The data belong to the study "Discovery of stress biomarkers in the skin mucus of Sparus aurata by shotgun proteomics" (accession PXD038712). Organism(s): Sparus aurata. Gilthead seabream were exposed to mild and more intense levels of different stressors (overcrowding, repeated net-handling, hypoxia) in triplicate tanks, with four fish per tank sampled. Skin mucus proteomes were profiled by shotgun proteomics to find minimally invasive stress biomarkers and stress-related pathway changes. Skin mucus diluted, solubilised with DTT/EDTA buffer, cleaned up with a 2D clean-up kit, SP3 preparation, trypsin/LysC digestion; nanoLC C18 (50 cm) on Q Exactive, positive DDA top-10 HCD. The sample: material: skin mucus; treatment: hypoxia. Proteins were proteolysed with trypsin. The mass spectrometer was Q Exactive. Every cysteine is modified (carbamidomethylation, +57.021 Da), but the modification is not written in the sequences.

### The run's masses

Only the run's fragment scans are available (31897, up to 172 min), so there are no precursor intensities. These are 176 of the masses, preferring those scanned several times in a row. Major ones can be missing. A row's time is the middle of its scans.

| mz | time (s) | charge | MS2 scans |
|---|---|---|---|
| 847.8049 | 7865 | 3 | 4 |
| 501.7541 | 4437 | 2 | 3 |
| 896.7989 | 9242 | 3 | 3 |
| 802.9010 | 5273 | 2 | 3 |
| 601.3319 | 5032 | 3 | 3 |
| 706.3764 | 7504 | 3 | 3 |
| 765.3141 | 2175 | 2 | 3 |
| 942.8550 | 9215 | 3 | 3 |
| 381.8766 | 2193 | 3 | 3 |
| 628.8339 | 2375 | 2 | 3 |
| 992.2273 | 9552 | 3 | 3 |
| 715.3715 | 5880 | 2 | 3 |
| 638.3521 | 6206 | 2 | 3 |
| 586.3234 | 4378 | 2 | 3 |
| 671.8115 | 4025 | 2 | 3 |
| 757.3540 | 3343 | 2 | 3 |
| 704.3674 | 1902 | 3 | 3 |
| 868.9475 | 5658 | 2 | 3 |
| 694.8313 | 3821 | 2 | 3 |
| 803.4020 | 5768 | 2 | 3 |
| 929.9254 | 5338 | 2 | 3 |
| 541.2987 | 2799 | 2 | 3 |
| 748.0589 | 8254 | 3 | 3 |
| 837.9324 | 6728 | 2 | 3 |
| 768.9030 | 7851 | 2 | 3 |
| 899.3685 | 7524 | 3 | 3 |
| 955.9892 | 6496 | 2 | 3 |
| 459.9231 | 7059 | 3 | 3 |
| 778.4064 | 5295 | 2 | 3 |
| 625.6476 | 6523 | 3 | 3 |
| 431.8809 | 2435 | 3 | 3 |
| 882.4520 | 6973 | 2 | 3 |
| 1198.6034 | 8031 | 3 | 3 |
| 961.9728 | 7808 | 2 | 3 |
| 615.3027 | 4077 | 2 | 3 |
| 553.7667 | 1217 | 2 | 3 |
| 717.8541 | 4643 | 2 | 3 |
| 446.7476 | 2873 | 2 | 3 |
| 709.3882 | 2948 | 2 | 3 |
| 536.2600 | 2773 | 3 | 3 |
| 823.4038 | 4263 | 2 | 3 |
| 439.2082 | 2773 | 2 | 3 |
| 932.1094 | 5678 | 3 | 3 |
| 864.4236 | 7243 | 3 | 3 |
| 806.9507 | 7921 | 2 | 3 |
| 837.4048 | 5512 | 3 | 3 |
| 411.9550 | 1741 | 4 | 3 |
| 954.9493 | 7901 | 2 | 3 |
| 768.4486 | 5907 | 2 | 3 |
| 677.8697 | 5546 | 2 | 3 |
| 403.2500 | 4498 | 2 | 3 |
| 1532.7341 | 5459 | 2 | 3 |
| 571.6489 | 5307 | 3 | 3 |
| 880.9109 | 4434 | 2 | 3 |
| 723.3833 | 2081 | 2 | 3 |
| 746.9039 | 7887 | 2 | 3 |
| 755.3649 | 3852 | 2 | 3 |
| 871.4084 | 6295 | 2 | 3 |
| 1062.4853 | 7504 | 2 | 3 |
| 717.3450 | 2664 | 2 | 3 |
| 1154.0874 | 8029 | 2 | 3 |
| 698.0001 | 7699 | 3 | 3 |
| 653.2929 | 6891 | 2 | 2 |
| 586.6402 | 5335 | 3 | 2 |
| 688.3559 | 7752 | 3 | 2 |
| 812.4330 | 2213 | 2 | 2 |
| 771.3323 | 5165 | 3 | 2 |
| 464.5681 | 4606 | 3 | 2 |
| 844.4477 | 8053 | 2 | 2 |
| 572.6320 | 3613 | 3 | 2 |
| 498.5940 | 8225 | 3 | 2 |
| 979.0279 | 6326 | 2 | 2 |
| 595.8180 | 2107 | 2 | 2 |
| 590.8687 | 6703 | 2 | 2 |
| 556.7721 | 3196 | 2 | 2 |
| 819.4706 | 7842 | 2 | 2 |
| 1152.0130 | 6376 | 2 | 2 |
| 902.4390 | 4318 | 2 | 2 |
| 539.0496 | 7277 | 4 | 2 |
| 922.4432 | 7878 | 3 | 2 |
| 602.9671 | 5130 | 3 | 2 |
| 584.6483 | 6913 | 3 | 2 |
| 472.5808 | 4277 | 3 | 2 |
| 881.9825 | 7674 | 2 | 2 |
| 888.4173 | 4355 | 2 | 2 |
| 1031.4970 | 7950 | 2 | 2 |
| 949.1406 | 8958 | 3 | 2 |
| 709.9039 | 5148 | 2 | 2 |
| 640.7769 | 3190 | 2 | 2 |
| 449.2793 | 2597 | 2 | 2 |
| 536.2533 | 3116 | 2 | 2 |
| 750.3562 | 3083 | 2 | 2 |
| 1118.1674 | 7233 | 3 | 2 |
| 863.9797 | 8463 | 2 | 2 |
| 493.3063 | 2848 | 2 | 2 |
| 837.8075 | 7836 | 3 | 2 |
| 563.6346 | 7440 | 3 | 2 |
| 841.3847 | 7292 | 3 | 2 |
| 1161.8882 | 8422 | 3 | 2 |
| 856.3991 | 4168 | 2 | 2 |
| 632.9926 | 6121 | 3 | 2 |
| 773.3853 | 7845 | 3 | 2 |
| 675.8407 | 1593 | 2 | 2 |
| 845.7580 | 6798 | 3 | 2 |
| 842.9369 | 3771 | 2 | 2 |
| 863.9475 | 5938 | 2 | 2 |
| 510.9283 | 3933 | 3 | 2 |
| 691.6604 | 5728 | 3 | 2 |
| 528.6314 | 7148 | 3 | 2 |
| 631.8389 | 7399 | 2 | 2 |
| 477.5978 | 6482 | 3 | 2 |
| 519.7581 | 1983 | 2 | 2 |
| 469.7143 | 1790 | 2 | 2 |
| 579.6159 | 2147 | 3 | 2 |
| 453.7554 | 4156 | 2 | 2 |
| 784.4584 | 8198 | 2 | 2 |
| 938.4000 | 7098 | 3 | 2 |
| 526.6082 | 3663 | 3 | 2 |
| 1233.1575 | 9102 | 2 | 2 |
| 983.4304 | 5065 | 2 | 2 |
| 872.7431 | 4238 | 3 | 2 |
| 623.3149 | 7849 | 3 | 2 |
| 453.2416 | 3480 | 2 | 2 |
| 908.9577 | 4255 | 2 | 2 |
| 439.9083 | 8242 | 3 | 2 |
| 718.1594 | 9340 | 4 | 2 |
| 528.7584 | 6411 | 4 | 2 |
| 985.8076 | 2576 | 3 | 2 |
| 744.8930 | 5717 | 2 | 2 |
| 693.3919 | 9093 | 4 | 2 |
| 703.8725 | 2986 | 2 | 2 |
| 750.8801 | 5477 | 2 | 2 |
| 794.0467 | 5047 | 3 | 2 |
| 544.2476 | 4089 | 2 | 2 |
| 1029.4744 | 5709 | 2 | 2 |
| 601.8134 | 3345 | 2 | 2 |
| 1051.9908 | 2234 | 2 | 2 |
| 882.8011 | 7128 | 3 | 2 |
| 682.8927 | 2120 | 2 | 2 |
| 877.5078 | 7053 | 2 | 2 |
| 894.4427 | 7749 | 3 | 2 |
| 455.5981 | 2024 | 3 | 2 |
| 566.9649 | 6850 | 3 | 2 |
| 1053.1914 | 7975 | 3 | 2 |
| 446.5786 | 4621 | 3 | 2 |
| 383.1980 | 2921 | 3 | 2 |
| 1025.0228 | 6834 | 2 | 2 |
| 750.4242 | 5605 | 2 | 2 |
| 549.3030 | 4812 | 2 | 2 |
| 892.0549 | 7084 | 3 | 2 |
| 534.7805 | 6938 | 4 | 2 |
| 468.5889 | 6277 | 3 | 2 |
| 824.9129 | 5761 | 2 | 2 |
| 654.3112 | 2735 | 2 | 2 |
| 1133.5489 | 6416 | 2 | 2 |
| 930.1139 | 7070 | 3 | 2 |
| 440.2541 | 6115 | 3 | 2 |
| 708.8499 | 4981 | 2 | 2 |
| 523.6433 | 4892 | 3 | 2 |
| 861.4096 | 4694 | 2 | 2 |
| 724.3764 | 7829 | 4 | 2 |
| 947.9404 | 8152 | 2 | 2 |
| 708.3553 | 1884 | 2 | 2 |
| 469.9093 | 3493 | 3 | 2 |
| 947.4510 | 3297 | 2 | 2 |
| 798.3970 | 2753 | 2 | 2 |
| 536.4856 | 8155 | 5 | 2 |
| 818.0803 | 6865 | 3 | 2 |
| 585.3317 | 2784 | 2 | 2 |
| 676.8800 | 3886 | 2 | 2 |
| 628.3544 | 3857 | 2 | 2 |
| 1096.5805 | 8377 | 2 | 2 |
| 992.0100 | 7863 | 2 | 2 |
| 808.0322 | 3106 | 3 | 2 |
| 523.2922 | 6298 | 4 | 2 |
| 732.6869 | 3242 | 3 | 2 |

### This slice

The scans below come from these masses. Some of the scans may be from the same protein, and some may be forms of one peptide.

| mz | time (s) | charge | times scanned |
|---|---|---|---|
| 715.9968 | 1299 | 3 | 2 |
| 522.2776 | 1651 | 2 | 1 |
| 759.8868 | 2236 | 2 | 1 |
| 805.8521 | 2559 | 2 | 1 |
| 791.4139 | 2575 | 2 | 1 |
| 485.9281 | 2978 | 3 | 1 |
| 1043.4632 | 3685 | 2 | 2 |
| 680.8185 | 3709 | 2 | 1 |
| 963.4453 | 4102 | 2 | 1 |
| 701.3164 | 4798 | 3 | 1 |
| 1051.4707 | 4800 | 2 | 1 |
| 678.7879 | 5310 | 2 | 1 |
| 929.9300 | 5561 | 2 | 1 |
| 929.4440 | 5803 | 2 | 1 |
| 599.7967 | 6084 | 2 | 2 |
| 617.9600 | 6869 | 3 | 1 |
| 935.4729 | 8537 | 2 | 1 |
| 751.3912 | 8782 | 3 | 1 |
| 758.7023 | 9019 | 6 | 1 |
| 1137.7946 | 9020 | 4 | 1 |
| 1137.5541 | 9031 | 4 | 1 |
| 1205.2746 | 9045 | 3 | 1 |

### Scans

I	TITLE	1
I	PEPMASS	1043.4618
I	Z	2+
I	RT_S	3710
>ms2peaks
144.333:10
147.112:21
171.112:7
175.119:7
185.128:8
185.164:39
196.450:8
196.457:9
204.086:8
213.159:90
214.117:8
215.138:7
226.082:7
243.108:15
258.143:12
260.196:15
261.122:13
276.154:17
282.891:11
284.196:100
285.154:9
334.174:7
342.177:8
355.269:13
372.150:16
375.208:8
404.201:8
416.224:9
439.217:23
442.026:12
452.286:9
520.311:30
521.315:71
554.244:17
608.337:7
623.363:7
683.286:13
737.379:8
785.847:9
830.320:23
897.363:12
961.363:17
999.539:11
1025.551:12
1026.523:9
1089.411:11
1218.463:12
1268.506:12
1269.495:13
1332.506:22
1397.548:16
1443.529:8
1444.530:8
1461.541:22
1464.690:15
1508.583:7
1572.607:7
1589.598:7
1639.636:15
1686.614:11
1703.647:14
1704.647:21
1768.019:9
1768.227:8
Marked peaks:
y1 147.112
y2 276.154
y3 439.217
y4 554.244
y5 683.286
y6 830.320
y7 961.363
y8 1089.411
y9 1218.463
y10 1332.506
y11 1461.541
y12 1589.598
y13 1703.647
b2 213.159
b3 284.196
y2-H2O 258.143
y7-CH4SO 897.363
y10-CH4SO 1268.506
y11-CH4SO 1397.548
y11-H2O 1443.529
y11-NH3 1444.530
y13-NH3 1686.614
b6-NH3 608.337
b7-NH3 737.379
a2 185.164
internal AV 171.112
internal LA 185.128
internal VN 214.117
internal NQ 243.108
internal AVN 285.154
internal VNQ 342.177
internal NQE 372.150
y13 13C 1704.647
Putative peptide: VLAVNQENEQMM(+15.99)EDYEK
Certainty: 95%
Other possibilities: none found
Source protein: Actinin alpha 4 (ACTN4, A0A671WKF9)

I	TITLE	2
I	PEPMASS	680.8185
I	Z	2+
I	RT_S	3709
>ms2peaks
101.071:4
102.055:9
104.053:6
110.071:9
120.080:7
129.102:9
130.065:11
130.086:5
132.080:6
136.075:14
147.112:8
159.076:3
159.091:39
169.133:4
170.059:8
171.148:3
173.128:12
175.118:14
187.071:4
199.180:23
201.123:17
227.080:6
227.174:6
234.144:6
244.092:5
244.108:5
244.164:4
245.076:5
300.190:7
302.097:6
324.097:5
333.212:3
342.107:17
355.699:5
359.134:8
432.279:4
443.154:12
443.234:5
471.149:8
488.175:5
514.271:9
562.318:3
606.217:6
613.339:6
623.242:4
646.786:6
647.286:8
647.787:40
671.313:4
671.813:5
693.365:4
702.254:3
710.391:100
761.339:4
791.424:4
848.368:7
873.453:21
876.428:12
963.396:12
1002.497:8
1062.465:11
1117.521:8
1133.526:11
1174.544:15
Marked peaks:
y1 175.118
y4 443.234
y5 514.271
y6 613.339
y7 710.391
y7++ 355.699
y8 873.453
y9 1002.497
y10 1117.521
y11 1174.544
b2 244.108
b3 359.134
b4 488.175
y7-NH3 693.365
precursor-H2O++ 671.813
internal DE 245.076
internal GDE 302.097
imm. E 102.055
imm. Y 136.075
imm. W 159.091
Putative peptide: WGDEYPVANGPR
Certainty: 99%
Other possibilities: none found
Source protein: Carbonic anhydrase (cahz, A0A671VMP8)

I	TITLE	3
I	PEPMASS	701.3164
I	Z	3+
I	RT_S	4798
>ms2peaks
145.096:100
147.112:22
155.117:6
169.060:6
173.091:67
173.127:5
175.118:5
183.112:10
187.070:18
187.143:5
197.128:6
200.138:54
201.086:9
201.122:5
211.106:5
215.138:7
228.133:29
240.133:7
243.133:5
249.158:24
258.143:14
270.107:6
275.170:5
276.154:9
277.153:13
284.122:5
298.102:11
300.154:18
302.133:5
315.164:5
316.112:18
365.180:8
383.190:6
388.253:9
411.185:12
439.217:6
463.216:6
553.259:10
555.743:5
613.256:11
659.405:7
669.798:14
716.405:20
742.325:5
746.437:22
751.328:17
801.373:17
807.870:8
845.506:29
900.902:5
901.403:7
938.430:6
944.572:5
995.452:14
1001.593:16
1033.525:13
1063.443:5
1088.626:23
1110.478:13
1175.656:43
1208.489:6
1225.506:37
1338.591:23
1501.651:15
Marked peaks:
y1 147.112
y2 276.154
y3 439.217
y4 553.259
y6 801.373
y7 938.430
y8 995.452
y9 1110.478
y9++ 555.743
y10 1225.506
y10++ 613.256
y11 1338.591
y11++ 669.798
y12 1501.651
y12++ 751.328
y13++ 807.870
y15++ 900.902
b2 173.091
b3 302.133
y2-H2O 258.143
y3-H2O++ 211.106
y10-NH3 1208.489
y12-H2O++ 742.325
b3-H2O 284.122
a2 145.096
internal EG-H2O 169.060
internal EG 187.070
internal AE 201.086
internal EL-CO 215.138
internal EL 243.133
internal LY-CO 249.158
internal LY 277.153
internal EGE-H2O 298.102
internal GEL 300.154
internal EGE 316.112
internal GELY 463.216
y15++ 13C 901.403
Putative peptide: TAEGELYIDDGHTFNYEK
Certainty: 99%
Other possibilities: none found
Source protein: Neutral alpha-glucosidase AB (GANAB, A0A671WPC5)

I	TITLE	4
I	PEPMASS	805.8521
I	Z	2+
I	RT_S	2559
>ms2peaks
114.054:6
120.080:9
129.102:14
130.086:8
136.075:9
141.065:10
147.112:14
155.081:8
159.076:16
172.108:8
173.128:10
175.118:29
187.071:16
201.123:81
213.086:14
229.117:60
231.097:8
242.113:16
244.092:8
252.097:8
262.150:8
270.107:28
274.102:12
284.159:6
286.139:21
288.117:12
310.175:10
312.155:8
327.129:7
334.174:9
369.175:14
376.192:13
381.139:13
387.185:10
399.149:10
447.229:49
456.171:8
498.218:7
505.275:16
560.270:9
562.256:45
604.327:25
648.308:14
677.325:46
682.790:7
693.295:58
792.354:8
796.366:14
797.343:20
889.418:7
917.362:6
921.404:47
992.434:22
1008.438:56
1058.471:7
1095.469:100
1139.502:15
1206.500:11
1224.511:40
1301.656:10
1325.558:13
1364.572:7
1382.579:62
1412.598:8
Marked peaks:
y1 175.118
y2 262.150
y3 376.192
y4 447.229
y5 562.256
y6 693.295
y8 921.404
y9 1008.438
y10 1095.469
y11 1224.511
y12 1325.558
y13 1382.579
b2 229.117
b3 286.139
b4 387.185
y11-H2O 1206.500
y13-H2O 1364.572
y13-H2O++ 682.790
b4-H2O 369.175
b5-H2O 498.218
a2 201.123
internal GT-H2O 141.065
internal GT 159.076
internal EG 187.071
internal TE-H2O 213.086
internal TE 231.097
internal EGT-H2O 270.107
internal EGT 288.117
Putative peptide: VEGTESSDLMDANSR
Certainty: 99%
Other possibilities: none found
Source protein: Heme-binding protein soul5 (soul2, A0A671W441)

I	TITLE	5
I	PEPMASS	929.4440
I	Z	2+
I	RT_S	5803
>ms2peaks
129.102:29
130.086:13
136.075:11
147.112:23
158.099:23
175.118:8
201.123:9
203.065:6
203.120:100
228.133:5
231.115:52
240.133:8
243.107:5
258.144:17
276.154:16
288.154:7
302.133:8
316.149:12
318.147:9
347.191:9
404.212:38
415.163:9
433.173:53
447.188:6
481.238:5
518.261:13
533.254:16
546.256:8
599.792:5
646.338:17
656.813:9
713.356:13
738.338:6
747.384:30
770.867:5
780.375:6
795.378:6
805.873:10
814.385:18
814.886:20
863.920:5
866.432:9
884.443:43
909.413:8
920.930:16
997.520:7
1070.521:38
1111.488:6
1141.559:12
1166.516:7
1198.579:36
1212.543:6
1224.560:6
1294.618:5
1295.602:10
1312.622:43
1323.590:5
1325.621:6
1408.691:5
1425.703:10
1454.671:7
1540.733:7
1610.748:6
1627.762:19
Marked peaks:
y1 147.112
y2 276.154
y3 347.191
y4 404.212
y5 533.254
y6 646.338
y7 747.384
y8 884.443
y9 1070.521
y10 1141.559
y11 1198.579
y11++ 599.792
y12 1312.622
y12++ 656.813
y13 1425.703
y13++ 713.356
y14 1540.733
y14++ 770.867
y15 1627.762
y15++ 814.385
y16++ 863.920
b2 231.115
b3 318.147
b4 433.173
b5 546.256
b10 1111.488
b11 1212.543
b12 1325.621
b13 1454.671
y1-H2O 129.102
y1-NH3 130.086
y2-H2O 258.144
y8-H2O 866.432
y12-H2O 1294.618
y12-NH3 1295.602
y13-NH3 1408.691
y15-NH3 1610.748
y15-NH3++ 805.873
b4-H2O 415.163
a2 203.120
a5 518.261
precursor-NH3++ 920.930
internal SD 203.065
internal IN 228.133
internal NGA 243.107
internal VSD 302.133
internal SDI 316.149
internal HTLE 481.238
y15++ 13C 814.886
Putative peptide: MVSDINGAWHTLEGAEK
Certainty: 99%
Other possibilities: none found
Source protein: Actinin alpha 4 (ACTN4, A0A671WKF9)

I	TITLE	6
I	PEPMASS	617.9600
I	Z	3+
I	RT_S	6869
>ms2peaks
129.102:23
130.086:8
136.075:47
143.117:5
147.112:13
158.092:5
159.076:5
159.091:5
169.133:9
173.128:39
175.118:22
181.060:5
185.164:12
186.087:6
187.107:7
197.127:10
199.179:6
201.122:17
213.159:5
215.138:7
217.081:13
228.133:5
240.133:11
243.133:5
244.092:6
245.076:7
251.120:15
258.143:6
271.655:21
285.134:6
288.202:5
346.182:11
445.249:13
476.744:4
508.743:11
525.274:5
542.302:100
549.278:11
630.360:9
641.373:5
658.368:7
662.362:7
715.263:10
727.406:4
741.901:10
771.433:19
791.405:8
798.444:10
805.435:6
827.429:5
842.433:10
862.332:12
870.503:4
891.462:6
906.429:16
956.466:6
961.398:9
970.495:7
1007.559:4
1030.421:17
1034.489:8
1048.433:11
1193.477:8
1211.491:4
Marked peaks:
y1 175.118
y3 346.182
y4 445.249
y5 542.302
y5++ 271.655
y6 641.373
y8 891.462
b2 245.076
b6 715.263
b7 862.332
b8 961.398
b9 1048.433
b10 1211.491
y1-NH3 158.092
y5-NH3 525.274
b9-H2O 1030.421
b10-H2O 1193.477
a2 217.081
internal VP-CO 169.133
internal VS 187.107
internal VP 197.127
internal FH 285.134
imm. Y 136.075
Putative peptide: DEDAFHFVSYVPVNGR
Certainty: 99%
Other possibilities: none found
Source protein: Ubiquitin carboxyl-terminal hydrolase (UCHL5, A0A671VQX5)
Apparently also in the isolation window: SLQDELNM(+15.99)LR [z=2] - b2 201.122, y2 288.202, y4 549.278, y5 662.362, y6 791.405, y7 906.429, y8 1034.489

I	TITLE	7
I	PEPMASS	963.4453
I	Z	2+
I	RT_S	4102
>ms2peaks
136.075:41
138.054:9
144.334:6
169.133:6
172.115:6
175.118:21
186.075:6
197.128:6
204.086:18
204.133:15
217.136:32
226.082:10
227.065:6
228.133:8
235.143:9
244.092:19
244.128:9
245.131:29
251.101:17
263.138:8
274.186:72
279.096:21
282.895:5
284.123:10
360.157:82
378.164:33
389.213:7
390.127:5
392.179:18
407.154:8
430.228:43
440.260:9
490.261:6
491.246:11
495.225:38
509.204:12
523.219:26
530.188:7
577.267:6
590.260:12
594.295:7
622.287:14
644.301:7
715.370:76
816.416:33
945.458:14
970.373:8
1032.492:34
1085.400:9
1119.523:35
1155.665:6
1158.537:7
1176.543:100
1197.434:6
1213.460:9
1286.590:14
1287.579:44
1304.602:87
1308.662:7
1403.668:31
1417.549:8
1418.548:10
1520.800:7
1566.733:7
Marked peaks:
y1 175.118
y2 274.186
y3 389.213
y4 490.261
y6 715.370
y7 816.416
y8 945.458
y9 1032.492
y10 1119.523
y11 1176.543
y12 1304.602
y13 1403.668
y14 1566.733
b2 245.131
b3 360.157
b4 523.219
b5 622.287
y11-H2O 1158.537
y12-H2O 1286.590
y12-NH3 1287.579
a2 217.136
a4 495.225
a5 594.295
internal VQ 228.133
internal YV-CO 235.143
internal DY-CO 251.101
internal YV 263.138
internal DY 279.096
internal DYV 378.164
internal LDY 392.179
internal LDYV 491.246
imm. Y 136.075
Putative peptide: MLDYVQGSSETPQTDVR
Certainty: 99%
Other possibilities: none found
Source protein: Neutral alpha-glucosidase AB (GANAB, A0A671WPC5)

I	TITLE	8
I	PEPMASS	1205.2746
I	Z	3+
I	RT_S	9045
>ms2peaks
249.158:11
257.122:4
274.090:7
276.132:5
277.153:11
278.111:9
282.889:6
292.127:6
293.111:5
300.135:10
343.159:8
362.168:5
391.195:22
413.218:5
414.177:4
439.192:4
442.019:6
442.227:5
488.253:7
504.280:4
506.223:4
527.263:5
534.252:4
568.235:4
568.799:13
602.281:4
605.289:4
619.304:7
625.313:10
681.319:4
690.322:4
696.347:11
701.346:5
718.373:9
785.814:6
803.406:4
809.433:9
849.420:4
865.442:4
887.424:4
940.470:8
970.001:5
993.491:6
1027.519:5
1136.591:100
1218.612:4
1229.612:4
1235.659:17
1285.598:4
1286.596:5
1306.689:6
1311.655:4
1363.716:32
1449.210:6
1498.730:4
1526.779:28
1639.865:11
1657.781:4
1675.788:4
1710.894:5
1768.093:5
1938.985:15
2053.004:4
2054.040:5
Marked peaks:
y4 488.253
y5 625.313
y6 696.347
y7 809.433
y8 940.470
y10 1136.591
y10++ 568.799
y11 1235.659
y12 1306.689
y13 1363.716
y14 1526.779
y15 1639.865
y16 1710.894
y18 1938.985
y18++ 970.001
y22++ 1229.612
b2 277.153
b3 391.195
b4 504.280
b5 619.304
b6 718.373
b7 865.442
b8 993.491
b10 1285.598
b13 1675.788
b5-NH3 602.281
b6-NH3 701.346
b13-H2O 1657.781
a2 249.158
internal FQ 276.132
internal YN 278.111
internal QY 292.127
internal YE 293.111
internal PMA 300.135
internal NLD 343.159
internal DVF 362.168
internal PMAL 413.218
internal NPMA 414.177
internal FQY 439.192
internal NLDV 442.227
internal YNLD 506.223
internal QYEL 534.252
internal FQYE 568.235
b10 13C 1286.596
Putative peptide: LYNLDVFQYELYNPMALYGAVPVMLAHNAQR
Certainty: 99%
Other possibilities: none found
Source protein: Neutral alpha-glucosidase AB (GANAB, A0A671WPC5)

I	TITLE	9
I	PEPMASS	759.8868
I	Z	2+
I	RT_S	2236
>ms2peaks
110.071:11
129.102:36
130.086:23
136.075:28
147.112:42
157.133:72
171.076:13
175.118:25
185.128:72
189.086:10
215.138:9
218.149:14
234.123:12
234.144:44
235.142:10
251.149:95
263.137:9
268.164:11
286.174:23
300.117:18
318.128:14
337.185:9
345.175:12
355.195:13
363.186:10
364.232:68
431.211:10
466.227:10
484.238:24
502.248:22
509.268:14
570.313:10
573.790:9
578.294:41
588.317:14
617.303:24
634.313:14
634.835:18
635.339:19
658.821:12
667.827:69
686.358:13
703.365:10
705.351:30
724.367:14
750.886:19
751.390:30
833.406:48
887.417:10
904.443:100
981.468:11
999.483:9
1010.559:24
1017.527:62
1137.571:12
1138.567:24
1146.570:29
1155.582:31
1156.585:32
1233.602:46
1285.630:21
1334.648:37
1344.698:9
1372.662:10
Marked peaks:
y1 147.112
y2 234.144
y3 363.186
y5 634.313
y6 705.351
y7 833.406
y8 904.443
y9 1017.527
y9++ 509.268
y10 1146.570
y10++ 573.790
y11 1233.602
y11++ 617.303
y12 1334.648
y12++ 667.827
y13++ 724.367
b2 185.128
b3 286.174
b5 502.248
b11 1156.585
b12 1285.630
b13 1372.662
y1-H2O 129.102
y1-NH3 130.086
y3-H2O 345.175
y8-NH3 887.417
y12-H2O++ 658.821
b3-H2O 268.164
b4-H2O 355.195
b5-H2O 484.238
a2 157.133
precursor-H2O++ 750.886
internal TS-H2O 171.076
internal TS 189.086
internal LT 215.138
internal TSE-H2O 300.117
internal TSE 318.128
internal LTSE 431.211
precursor-H2O++ 13C 751.390
Putative peptide: ALTSELAQARDESK
Certainty: 90%
Other possibilities: none found
Source protein: Ezrin b (EZR, A0A671VIE1)

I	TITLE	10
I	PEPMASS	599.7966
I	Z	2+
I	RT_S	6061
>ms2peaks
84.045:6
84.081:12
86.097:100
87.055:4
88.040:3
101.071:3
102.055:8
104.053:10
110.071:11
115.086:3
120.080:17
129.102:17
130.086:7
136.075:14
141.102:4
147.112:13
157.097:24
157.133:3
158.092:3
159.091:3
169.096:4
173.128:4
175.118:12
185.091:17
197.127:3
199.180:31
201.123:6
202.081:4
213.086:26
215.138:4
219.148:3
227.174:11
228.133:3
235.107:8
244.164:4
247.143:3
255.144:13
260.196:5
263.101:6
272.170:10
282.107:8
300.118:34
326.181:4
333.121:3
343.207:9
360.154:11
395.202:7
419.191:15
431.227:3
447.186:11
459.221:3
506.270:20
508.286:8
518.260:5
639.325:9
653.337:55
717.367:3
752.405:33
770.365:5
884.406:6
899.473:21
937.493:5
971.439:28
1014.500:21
Marked peaks:
y1 175.118
y2 272.170
y3 343.207
y4 506.270
y5 653.337
y6 752.405
y7 899.473
y8 1014.500
b2 185.091
b3 300.118
b4 447.186
y1-NH3 158.092
y2-NH3 255.144
y3-NH3 326.181
b3-H2O 282.107
a2 157.097
a4 419.191
internal AP-CO 141.102
internal AP 169.096
internal PD 213.086
internal FV-CO 219.148
internal YA 235.107
internal FV 247.143
internal DF 263.101
internal PDF 360.154
internal PDFV 459.221
imm. D 88.040
imm. F 120.080
imm. Y 136.075
Putative peptide: SPDFVFYAPR
Certainty: 99%
Other possibilities: none found
Source protein: Ezrin b (EZR, A0A671VIE1)
Apparently also in the isolation window: LLSNMMLGYR [z=2] - b2 227.174, y3 395.202, y4 508.286, y5 639.325, y6 770.365, y7 884.406, y8 971.439

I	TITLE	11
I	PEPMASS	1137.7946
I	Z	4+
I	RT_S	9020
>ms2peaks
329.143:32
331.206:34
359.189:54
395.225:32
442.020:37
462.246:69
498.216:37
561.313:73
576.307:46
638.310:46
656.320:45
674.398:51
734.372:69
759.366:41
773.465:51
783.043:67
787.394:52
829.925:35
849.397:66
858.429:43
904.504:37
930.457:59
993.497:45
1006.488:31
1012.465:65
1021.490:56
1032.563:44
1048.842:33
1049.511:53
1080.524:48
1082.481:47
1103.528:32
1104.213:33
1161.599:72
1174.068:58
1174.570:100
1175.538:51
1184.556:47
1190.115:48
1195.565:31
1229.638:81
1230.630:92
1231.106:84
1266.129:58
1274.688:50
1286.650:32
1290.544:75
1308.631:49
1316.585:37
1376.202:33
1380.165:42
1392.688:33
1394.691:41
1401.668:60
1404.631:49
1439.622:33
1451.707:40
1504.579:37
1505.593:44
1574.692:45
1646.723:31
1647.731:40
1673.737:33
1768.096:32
Marked peaks:
y5 576.307
y7 734.372
y8 849.397
y9 1012.465
y10 1175.538
y11 1290.544
y14 1646.723
b19++ 1103.528
b21++ 1174.570
b22++ 1231.106
b25+++ 930.457
b26++ 1451.707
y9-NH3++ 498.216
internal AQE 329.143
y14 13C 1647.731
Putative peptide: KHEAFESDLAAHQDR(+0.98)VEQIAAIAQELNELDYYDSASVNTR
Certainty: 20%
Other possibilities: KHEAFESDLAAHQDRVEQ(+0.98)IAAIAQELNELDYYDSASVNTR (prob. 20%); KHEAFESDLAAHQ(+0.98)DRVEQIAAIAQELNELDYYDSASVNTR (prob. 20%); KHEAFESDLAAHQDRVEQIAAIAQELNELDYYDSASVNTR isolated at M+1 (prob. 15%)
Source protein: Actinin alpha 4 (ACTN4, A0A671WKF9), if the peptide is right

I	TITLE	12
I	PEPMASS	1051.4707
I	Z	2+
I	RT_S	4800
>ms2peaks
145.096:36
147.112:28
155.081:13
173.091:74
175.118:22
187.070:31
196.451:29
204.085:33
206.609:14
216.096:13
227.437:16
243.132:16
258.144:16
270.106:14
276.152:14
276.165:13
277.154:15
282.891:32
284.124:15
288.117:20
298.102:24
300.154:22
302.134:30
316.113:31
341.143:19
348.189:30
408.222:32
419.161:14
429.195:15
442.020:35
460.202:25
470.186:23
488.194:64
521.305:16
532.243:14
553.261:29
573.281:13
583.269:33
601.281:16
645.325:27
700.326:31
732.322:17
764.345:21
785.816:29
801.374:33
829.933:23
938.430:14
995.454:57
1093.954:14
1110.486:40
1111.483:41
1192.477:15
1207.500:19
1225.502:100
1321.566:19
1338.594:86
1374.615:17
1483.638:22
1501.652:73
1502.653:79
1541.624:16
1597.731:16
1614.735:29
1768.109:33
The same neutral mass as scan 3, in a different charge state and at about the same time. Recurring here: that scan's y4, y6, y7, y8, y9, y10, y11 and y12.
Marked peaks:
y1 147.112
y2 276.152
y4 553.261
y5 700.326
y6 801.374
y7 938.430
y8 995.454
y9 1110.486
y10 1225.502
y11 1338.594
y12 1501.652
y13 1614.735
b2 173.091
b3 302.134
b5 488.194
b6 601.281
b7 764.345
y2-H2O 258.144
y10-H2O 1207.500
y11-NH3 1321.566
y12-H2O 1483.638
b2-H2O 155.081
b3-H2O 284.124
b4-H2O 341.143
b5-H2O 470.186
b6-H2O 583.269
a2 145.096
a5 460.202
a6 573.281
internal EG 187.070
internal EL 243.132
internal LY 277.154
internal EGE-H2O 298.102
internal GEL 300.154
internal EGE 316.113
internal EGEL 429.195
y9 13C 1111.483
y12 13C 1502.653
Putative peptide: TAEGELYIDDGHTFNYEK
Certainty: 99%
Other possibilities: none found
Source protein: Neutral alpha-glucosidase AB (GANAB, A0A671WPC5)

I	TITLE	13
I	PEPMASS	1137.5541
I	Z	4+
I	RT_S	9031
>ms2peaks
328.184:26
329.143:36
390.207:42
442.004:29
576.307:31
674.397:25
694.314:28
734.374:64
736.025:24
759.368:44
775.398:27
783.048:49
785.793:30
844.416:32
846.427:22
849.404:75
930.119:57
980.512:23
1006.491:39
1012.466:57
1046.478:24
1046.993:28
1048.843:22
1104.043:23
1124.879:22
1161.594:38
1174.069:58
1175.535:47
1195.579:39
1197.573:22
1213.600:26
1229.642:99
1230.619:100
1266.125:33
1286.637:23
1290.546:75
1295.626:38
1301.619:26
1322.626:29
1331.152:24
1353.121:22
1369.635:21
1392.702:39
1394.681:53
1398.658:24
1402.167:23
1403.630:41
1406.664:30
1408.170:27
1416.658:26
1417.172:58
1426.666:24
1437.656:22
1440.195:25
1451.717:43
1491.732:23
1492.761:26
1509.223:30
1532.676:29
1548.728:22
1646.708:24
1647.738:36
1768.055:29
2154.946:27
Marked peaks:
y3 390.207
y5 576.307
y7 734.374
y8 849.404
y9 1012.466
y10 1175.535
y11 1290.546
y12 1403.630
y13 1532.676
y14 1646.708
y25++ 1406.664
b18++ 1046.478
b20+++ 759.368
b21++ 1174.069
b21+++ 783.048
b22++ 1230.619
b23++ 1266.125
b23+++ 844.416
b25++ 1394.681
b25+++ 930.119
b28+++ 1048.843
b30+++ 1124.879
internal AQE 329.143
Putative peptide: KHEAFESDLAAHQDRVEQIAAIAQELNELDYYDSASVNTR
Certainty: 90%
Other possibilities: none found
Source protein: Actinin alpha 4 (ACTN4, A0A671WKF9)

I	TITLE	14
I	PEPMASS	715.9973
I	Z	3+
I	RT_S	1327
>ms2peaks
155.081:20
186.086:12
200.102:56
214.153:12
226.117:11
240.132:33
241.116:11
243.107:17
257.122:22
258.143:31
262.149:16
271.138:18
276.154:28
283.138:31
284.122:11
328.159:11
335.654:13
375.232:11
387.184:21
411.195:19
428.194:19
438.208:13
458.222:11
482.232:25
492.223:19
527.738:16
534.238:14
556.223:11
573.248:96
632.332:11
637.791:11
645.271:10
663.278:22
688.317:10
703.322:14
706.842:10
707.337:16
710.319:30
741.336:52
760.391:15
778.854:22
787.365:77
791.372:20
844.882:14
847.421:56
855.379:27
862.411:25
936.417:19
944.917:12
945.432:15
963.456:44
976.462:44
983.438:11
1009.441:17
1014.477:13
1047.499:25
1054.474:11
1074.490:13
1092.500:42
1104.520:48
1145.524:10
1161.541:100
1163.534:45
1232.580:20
Marked peaks:
y2 276.154
y4 534.238
y5 663.278
y6 791.372
y7 862.411
y8 963.456
y8++ 482.232
y9 1092.500
y10 1163.534
y12++ 703.322
y14++ 787.365
y15++ 844.882
y17++ 944.917
y18++ 1009.441
b2 258.143
b3 387.184
b4 458.222
b5 573.248
b6++ 335.654
b7 741.336
b8 855.379
b8++ 428.194
b9 983.438
b9++ 492.223
b10 1054.474
b10++ 527.738
y5-H2O 645.271
y9-H2O 1074.490
y10-H2O 1145.524
y11-NH3++ 637.791
y14-NH3++ 778.854
b2-H2O 240.132
b2-NH3 241.116
b5-NH3 556.223
precursor-NH3+++ 710.319
internal AN 186.086
internal QA 200.102
internal NQ 243.107
internal PAN 283.138
internal ADP 284.122
internal PANQ 411.195
Putative peptide: KEEADPANQAETAKEEEEK
Certainty: 99%
Other possibilities: none found
Source protein: Neutral alpha-glucosidase AB (GANAB, A0A671WPC5)

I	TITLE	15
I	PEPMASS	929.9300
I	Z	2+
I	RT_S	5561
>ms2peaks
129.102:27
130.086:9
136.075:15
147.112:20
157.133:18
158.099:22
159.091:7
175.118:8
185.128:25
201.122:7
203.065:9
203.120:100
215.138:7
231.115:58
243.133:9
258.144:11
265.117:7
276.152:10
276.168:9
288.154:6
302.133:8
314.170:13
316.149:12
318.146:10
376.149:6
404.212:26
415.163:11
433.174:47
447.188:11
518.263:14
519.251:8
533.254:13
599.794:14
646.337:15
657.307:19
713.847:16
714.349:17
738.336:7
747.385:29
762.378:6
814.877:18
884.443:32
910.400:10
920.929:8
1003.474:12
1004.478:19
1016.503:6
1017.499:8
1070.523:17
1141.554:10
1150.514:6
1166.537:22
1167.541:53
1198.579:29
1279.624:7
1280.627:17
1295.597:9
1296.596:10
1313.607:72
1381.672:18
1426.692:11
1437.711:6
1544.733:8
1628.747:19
Compared with scan 5, the neutral mass is about 0.97 Da heavier. Recurring here: that scan's y5, y6, y7, y8, y9, y10, y11 and y11++. Moved by the same mass, divided by the ion's charge: that scan's y12 to 1313.607, y12++ to 657.307, y13 to 1426.692, y13++ to 713.847, y15 to 1628.747.
Marked peaks:
y1 147.112
y2 276.152
y4 404.212
y5 533.254
y6 646.337
y7 747.385
y8 884.443
y9 1070.523
y10 1141.554
y11 1198.579
y11++ 599.794
y12 1313.607
y12++ 657.307
y13 1426.692
y13++ 713.847
y15 1628.747
y15++ 814.877
b2 231.115
b3 318.146
b4 433.174
y1-H2O 129.102
y1-NH3 130.086
y2-H2O 258.144
y12-H2O 1295.597
b4-H2O 415.163
a2 203.120
precursor-H2O++ 920.929
internal SD 203.065
internal TL 215.138
internal LE 243.133
internal VSD 302.133
internal SDI 316.149
imm. W 159.091
y13++ 13C 714.349
y12-H2O 13C 1296.596
Putative peptide: MVSDIN(+0.98)GAWHTLEGAEK
Certainty: 99%
Other possibilities: none found
Source protein: Actinin alpha 4 (ACTN4, A0A671WKF9)

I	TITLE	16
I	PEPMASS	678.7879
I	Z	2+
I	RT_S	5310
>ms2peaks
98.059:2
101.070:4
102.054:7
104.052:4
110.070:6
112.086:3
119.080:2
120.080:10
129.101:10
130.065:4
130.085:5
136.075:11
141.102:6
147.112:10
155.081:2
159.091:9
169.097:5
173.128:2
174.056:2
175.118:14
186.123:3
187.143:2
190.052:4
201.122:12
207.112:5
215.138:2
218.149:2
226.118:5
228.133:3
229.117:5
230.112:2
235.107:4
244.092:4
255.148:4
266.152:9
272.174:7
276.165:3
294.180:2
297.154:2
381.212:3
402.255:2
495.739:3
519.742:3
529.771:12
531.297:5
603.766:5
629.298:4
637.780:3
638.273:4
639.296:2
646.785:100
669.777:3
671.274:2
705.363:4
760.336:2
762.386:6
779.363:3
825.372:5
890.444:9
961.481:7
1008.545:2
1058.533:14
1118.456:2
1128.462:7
Marked peaks:
y1 147.112
y2 294.180
y3 381.212
y5 639.296
y6 825.372
y9 1128.462
b2 229.117
y1-H2O 129.101
y1-NH3 130.085
a2 201.122
imm. E 102.054
imm. M 104.052
imm. F 120.080
imm. W 159.091
Putative peptide: VEDGMWEESFK
Certainty: 90%
Other possibilities: none found
Source protein: Neutral alpha-glucosidase AB (GANAB, A0A671WPC5)
Apparently also in the isolation window: WLPAGAGPQAFSR [z=2] - y1 175.118, y6 705.363, y7 762.386, y9 890.444, y10 961.481, y11 1058.533

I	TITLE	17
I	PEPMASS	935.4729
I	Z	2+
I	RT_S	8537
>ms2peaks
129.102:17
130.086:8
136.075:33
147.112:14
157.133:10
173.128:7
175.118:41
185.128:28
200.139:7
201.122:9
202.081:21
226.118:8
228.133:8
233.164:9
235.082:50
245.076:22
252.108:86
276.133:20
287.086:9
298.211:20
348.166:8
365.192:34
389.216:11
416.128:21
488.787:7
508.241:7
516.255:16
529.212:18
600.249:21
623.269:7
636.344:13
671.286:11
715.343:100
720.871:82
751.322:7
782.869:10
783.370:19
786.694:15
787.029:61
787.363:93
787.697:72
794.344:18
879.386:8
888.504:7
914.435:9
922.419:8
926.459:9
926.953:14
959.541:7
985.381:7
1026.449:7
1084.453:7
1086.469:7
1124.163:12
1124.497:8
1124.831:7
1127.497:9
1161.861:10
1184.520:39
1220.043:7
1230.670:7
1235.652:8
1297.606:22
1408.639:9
Marked peaks:
y1 147.112
y4 508.241
y5 623.269
y6 751.322
y7 879.386
y8 1026.449
y9 1127.497
y10 1184.520
y11 1297.606
b2 185.128
b3 298.211
y1-H2O 129.102
y1-NH3 130.086
y12-NH3 1408.639
a2 157.133
precursor-H2O++ 926.459
precursor-NH3++ 926.953
Putative peptide: LALFQLGTFQQDMTEK
Certainty: 99%
Other possibilities: none found
Source protein: RRM domain-containing protein (A0A671UMH3)

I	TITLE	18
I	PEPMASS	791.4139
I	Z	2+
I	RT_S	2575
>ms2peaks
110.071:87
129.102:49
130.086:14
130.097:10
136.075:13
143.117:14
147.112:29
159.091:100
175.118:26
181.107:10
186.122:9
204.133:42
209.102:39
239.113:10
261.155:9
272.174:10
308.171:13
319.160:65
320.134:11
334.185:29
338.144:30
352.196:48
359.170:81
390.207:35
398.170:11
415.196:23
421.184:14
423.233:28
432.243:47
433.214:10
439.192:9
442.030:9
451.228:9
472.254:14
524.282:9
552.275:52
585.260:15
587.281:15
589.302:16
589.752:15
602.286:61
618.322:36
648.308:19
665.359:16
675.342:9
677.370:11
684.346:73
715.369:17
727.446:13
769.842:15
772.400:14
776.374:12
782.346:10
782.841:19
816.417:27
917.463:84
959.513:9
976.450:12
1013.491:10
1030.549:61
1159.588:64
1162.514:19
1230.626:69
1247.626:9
Marked peaks:
y1 175.118
y3 390.207
y5 602.286
y6 715.369
y7 816.417
y8 917.463
y9 1030.549
y10 1159.588
y11 1230.626
y12++ 684.346
b3 352.196
b4 423.233
b5 552.275
b6 665.359
y5-NH3 585.260
y12-H2O++ 675.342
b3-H2O 334.185
a5 524.282
internal HA-CO 181.107
internal HA 209.102
internal TH 239.113
internal HAE-H2O 320.134
internal HAE 338.144
internal THAE 439.192
internal HAEI 451.228
imm. H 110.071
Putative peptide: LTHAEITTLPDNTR
Certainty: 99%
Other possibilities: none found
Source protein: Prefoldin subunit 1 (PFDN1, A0A671TU49)

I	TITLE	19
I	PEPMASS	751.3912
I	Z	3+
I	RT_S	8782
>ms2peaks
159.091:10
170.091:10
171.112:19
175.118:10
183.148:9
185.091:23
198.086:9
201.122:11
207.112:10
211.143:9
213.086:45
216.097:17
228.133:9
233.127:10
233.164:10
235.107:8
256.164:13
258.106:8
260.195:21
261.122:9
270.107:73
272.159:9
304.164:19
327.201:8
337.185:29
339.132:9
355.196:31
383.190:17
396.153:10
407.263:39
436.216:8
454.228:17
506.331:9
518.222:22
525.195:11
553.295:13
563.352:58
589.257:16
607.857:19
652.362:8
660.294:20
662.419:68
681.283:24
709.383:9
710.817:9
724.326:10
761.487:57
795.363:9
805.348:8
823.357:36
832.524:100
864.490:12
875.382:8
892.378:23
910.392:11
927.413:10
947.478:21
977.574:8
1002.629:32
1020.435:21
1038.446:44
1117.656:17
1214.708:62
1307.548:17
Marked peaks:
y2 260.195
y3 407.263
y4 506.331
y5 563.352
y6 662.419
y7 761.487
y8 832.524
y10 1002.629
y11 1117.656
y12 1214.708
y12++ 607.857
b2 261.122
b6 681.283
b8 823.357
b9 910.392
b10 1038.446
b13 1307.548
b8-H2O 805.348
b9-H2O 892.378
b10-H2O 1020.435
a2 233.127
a8 795.363
internal GL 171.112
internal PS 185.091
internal SQ-H2O 198.086
internal SF-CO 207.112
internal PD 213.086
internal SQ 216.097
internal SF 235.107
internal VVG 256.164
internal GEA 258.106
internal PDG 270.107
internal GVF 304.164
internal AVVG 327.201
internal PDGL 383.190
internal PDGLA 454.228
internal PSFGE 518.222
internal PDGLAV 553.295
internal PSFGEA 589.257
Putative peptide: YPSFGEAASQPDGLAVVGVFLK
Certainty: 99%
Other possibilities: none found
Source protein: Carbonic anhydrase (cahz, A0A671VMP8)

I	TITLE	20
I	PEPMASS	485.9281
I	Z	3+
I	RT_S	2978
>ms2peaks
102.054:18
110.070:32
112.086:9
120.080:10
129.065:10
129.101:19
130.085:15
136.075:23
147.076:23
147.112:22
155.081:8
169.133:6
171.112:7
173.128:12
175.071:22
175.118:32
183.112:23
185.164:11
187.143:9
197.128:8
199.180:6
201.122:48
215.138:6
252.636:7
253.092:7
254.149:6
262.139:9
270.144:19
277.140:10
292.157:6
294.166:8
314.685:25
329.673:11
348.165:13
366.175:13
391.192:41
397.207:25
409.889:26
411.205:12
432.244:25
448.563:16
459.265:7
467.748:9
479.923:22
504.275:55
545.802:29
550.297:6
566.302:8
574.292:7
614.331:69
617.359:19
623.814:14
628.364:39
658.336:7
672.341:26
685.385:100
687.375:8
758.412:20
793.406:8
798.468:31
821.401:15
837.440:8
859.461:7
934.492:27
Marked peaks:
y1 175.118
y3 391.192
y4 504.275
y5 617.359
y7 837.440
y8 934.492
y8++ 467.748
y9++ 545.802
y10++ 614.331
y10+++ 409.889
b3 366.175
b3-H2O 348.165
b4-H2O++ 252.636
b6-H2O 658.336
b6-H2O++ 329.673
b7-H2O 821.401
b7-H2O++ 411.205
a1 102.054
a2 201.122
precursor-H2O+++ 479.923
internal PG 155.081
internal HR 294.166
imm. H 110.070
imm. R-NH3 112.086
imm. Y 136.075
Putative peptide: EVHRPGYLLSER
Certainty: 99%
Other possibilities: none found
Source protein: Ezrin b (EZR, A0A671VIE1)

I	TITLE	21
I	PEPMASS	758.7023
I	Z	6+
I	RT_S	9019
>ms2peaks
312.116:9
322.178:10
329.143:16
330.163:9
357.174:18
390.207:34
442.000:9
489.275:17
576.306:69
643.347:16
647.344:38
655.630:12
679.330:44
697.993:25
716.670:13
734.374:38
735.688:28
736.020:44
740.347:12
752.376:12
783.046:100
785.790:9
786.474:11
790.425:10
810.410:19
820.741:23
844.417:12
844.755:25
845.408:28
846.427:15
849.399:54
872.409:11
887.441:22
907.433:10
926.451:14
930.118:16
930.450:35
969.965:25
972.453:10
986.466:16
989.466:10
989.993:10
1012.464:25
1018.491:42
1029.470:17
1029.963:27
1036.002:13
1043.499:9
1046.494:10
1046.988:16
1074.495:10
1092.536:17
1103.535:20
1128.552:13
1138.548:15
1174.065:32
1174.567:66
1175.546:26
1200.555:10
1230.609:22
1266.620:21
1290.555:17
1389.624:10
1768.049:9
The same neutral mass as scan 13, in a different charge state and at about the same time. The peaks in common include scan 13's b23+++, b25+++, y3, y5, y7, y8, y9 and y11.
Marked peaks:
y3 390.207
y4 489.275
y5 576.306
y6 647.344
y7 734.374
y8 849.399
y9 1012.464
y11 1290.555
b18++ 1046.494
b18+++ 697.993
b19+++ 735.688
b20++ 1138.548
b21++ 1174.065
b21+++ 783.046
b22++ 1230.609
b22+++ 820.741
b23+++ 844.417
b25+++ 930.118
internal AQE 329.143
internal VEQ 357.174
b19+++ 13C 736.020
b23+++ 13C 844.755
b25+++ 13C 930.450
b18++ 13C 1046.988
b21++ 13C 1174.567
Putative peptide: KHEAFESDLAAHQDRVEQIAAIAQELNELDYYDSASVNTR
Certainty: 90%
Other possibilities: none found
Source protein: Actinin alpha 4 (ACTN4, A0A671WKF9)

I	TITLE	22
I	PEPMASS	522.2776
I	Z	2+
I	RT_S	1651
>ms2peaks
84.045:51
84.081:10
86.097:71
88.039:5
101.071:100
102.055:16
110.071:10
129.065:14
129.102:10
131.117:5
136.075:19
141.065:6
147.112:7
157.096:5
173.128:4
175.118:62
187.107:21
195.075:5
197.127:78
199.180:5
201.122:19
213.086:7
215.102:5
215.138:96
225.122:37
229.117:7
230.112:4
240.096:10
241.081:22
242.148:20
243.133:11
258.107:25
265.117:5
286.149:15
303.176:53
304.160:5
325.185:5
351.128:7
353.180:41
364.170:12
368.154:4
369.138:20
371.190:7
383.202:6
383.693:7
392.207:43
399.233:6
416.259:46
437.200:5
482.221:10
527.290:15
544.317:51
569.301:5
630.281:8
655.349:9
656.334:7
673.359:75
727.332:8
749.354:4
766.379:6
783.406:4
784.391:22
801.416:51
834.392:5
Marked peaks:
y1 175.118
y2 303.176
y3 416.259
y4 544.317
y5 673.359
y6 801.416
b2 243.133
b3 371.190
y2-NH3 286.149
y3-NH3 399.233
y4-NH3 527.290
y5-H2O 655.349
y5-NH3 656.334
y6-H2O 783.406
y6-NH3 784.391
y6-H2O++ 392.207
b2-H2O 225.122
b3-H2O 353.180
b4-H2O 482.221
a1 102.055
a2 215.138
internal QE-CO 230.112
internal QE-H2O 240.096
internal LQ 242.148
internal QE 258.107
imm. E-H2O 84.045
imm. L/I 86.097
imm. Q 101.071
Putative peptide: ELQEQLQR
Certainty: 99%
Other possibilities: none found
Source protein: Ezrin b (EZR, A0A671VIE1)

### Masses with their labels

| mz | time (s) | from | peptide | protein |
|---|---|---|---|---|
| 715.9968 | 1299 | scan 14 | KEEADPANQAETAKEEEEK | GANAB |
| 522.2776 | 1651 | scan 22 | ELQEQLQR | EZR |
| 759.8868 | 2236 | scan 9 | ALTSELAQARDESK | EZR |
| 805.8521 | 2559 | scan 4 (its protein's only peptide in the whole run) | VEGTESSDLMDANSR | soul2 (rests on one peptide) |
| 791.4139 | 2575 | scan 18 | LTHAEITTLPDNTR | PFDN1 |
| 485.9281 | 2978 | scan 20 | EVHRPGYLLSER | EZR |
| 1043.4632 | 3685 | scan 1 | VLAVNQENEQMM(+15.99)EDYEK | ACTN4 |
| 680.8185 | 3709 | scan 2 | WGDEYPVANGPR | cahz |
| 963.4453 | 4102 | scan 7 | MLDYVQGSSETPQTDVR | GANAB |
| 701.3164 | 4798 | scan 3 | TAEGELYIDDGHTFNYEK | GANAB |
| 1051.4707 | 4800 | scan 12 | TAEGELYIDDGHTFNYEK | GANAB |
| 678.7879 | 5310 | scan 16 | VEDGMWEESFK | GANAB |
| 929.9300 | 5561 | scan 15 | MVSDIN(+0.98)GAWHTLEGAEK | ACTN4 |
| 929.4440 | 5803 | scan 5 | MVSDINGAWHTLEGAEK | ACTN4 |
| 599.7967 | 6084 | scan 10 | SPDFVFYAPR | EZR |
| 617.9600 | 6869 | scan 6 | DEDAFHFVSYVPVNGR | UCHL5 |
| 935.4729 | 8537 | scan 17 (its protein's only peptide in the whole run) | LALFQLGTFQQDMTEK | RRM domain-containing protein (A0A671UMH3) (rests on one peptide) |
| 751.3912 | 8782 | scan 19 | YPSFGEAASQPDGLAVVGVFLK | cahz |
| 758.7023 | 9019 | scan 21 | KHEAFESDLAAHQDRVEQIAAIAQELNELDYYDSASVNTR | ACTN4 |
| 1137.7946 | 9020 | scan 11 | KHEAFESDLAAHQDR(+0.98)VEQIAAIAQELNELDYYDSASVNTR (only a guess) | ACTN4, if the peptide is right |
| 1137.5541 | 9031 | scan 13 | KHEAFESDLAAHQDRVEQIAAIAQELNELDYYDSASVNTR | ACTN4 |
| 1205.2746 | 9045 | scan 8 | LYNLDVFQYELYNPMALYGAVPVMLAHNAQR | GANAB |

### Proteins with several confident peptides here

- Scans 1, 5, 13, 15 and 21: 3 peptides of Actinin alpha 4 (ACTN4, A0A671WKF9). These scans cover residues 252-268, 347-363 and 423-462 of its 814 residues. Scan 11 may belong here too.
- Scans 2 and 19: 2 peptides of Carbonic anhydrase (cahz, A0A671VMP8). These scans cover residues 16-27 and 127-148 of its 273 residues.
- Scans 3, 7, 8, 12, 14 and 16: 5 peptides of Neutral alpha-glucosidase AB (GANAB, A0A671WPC5). These scans cover residues 211-240, 288-318, 347-363 and 847-864 of its 951 residues.
- Scans 9, 10, 20 and 22: 4 peptides of Ezrin b (EZR, A0A671VIE1). These scans cover residues 213-224, 337-346, 437-444 and 605-618 of its 658 residues.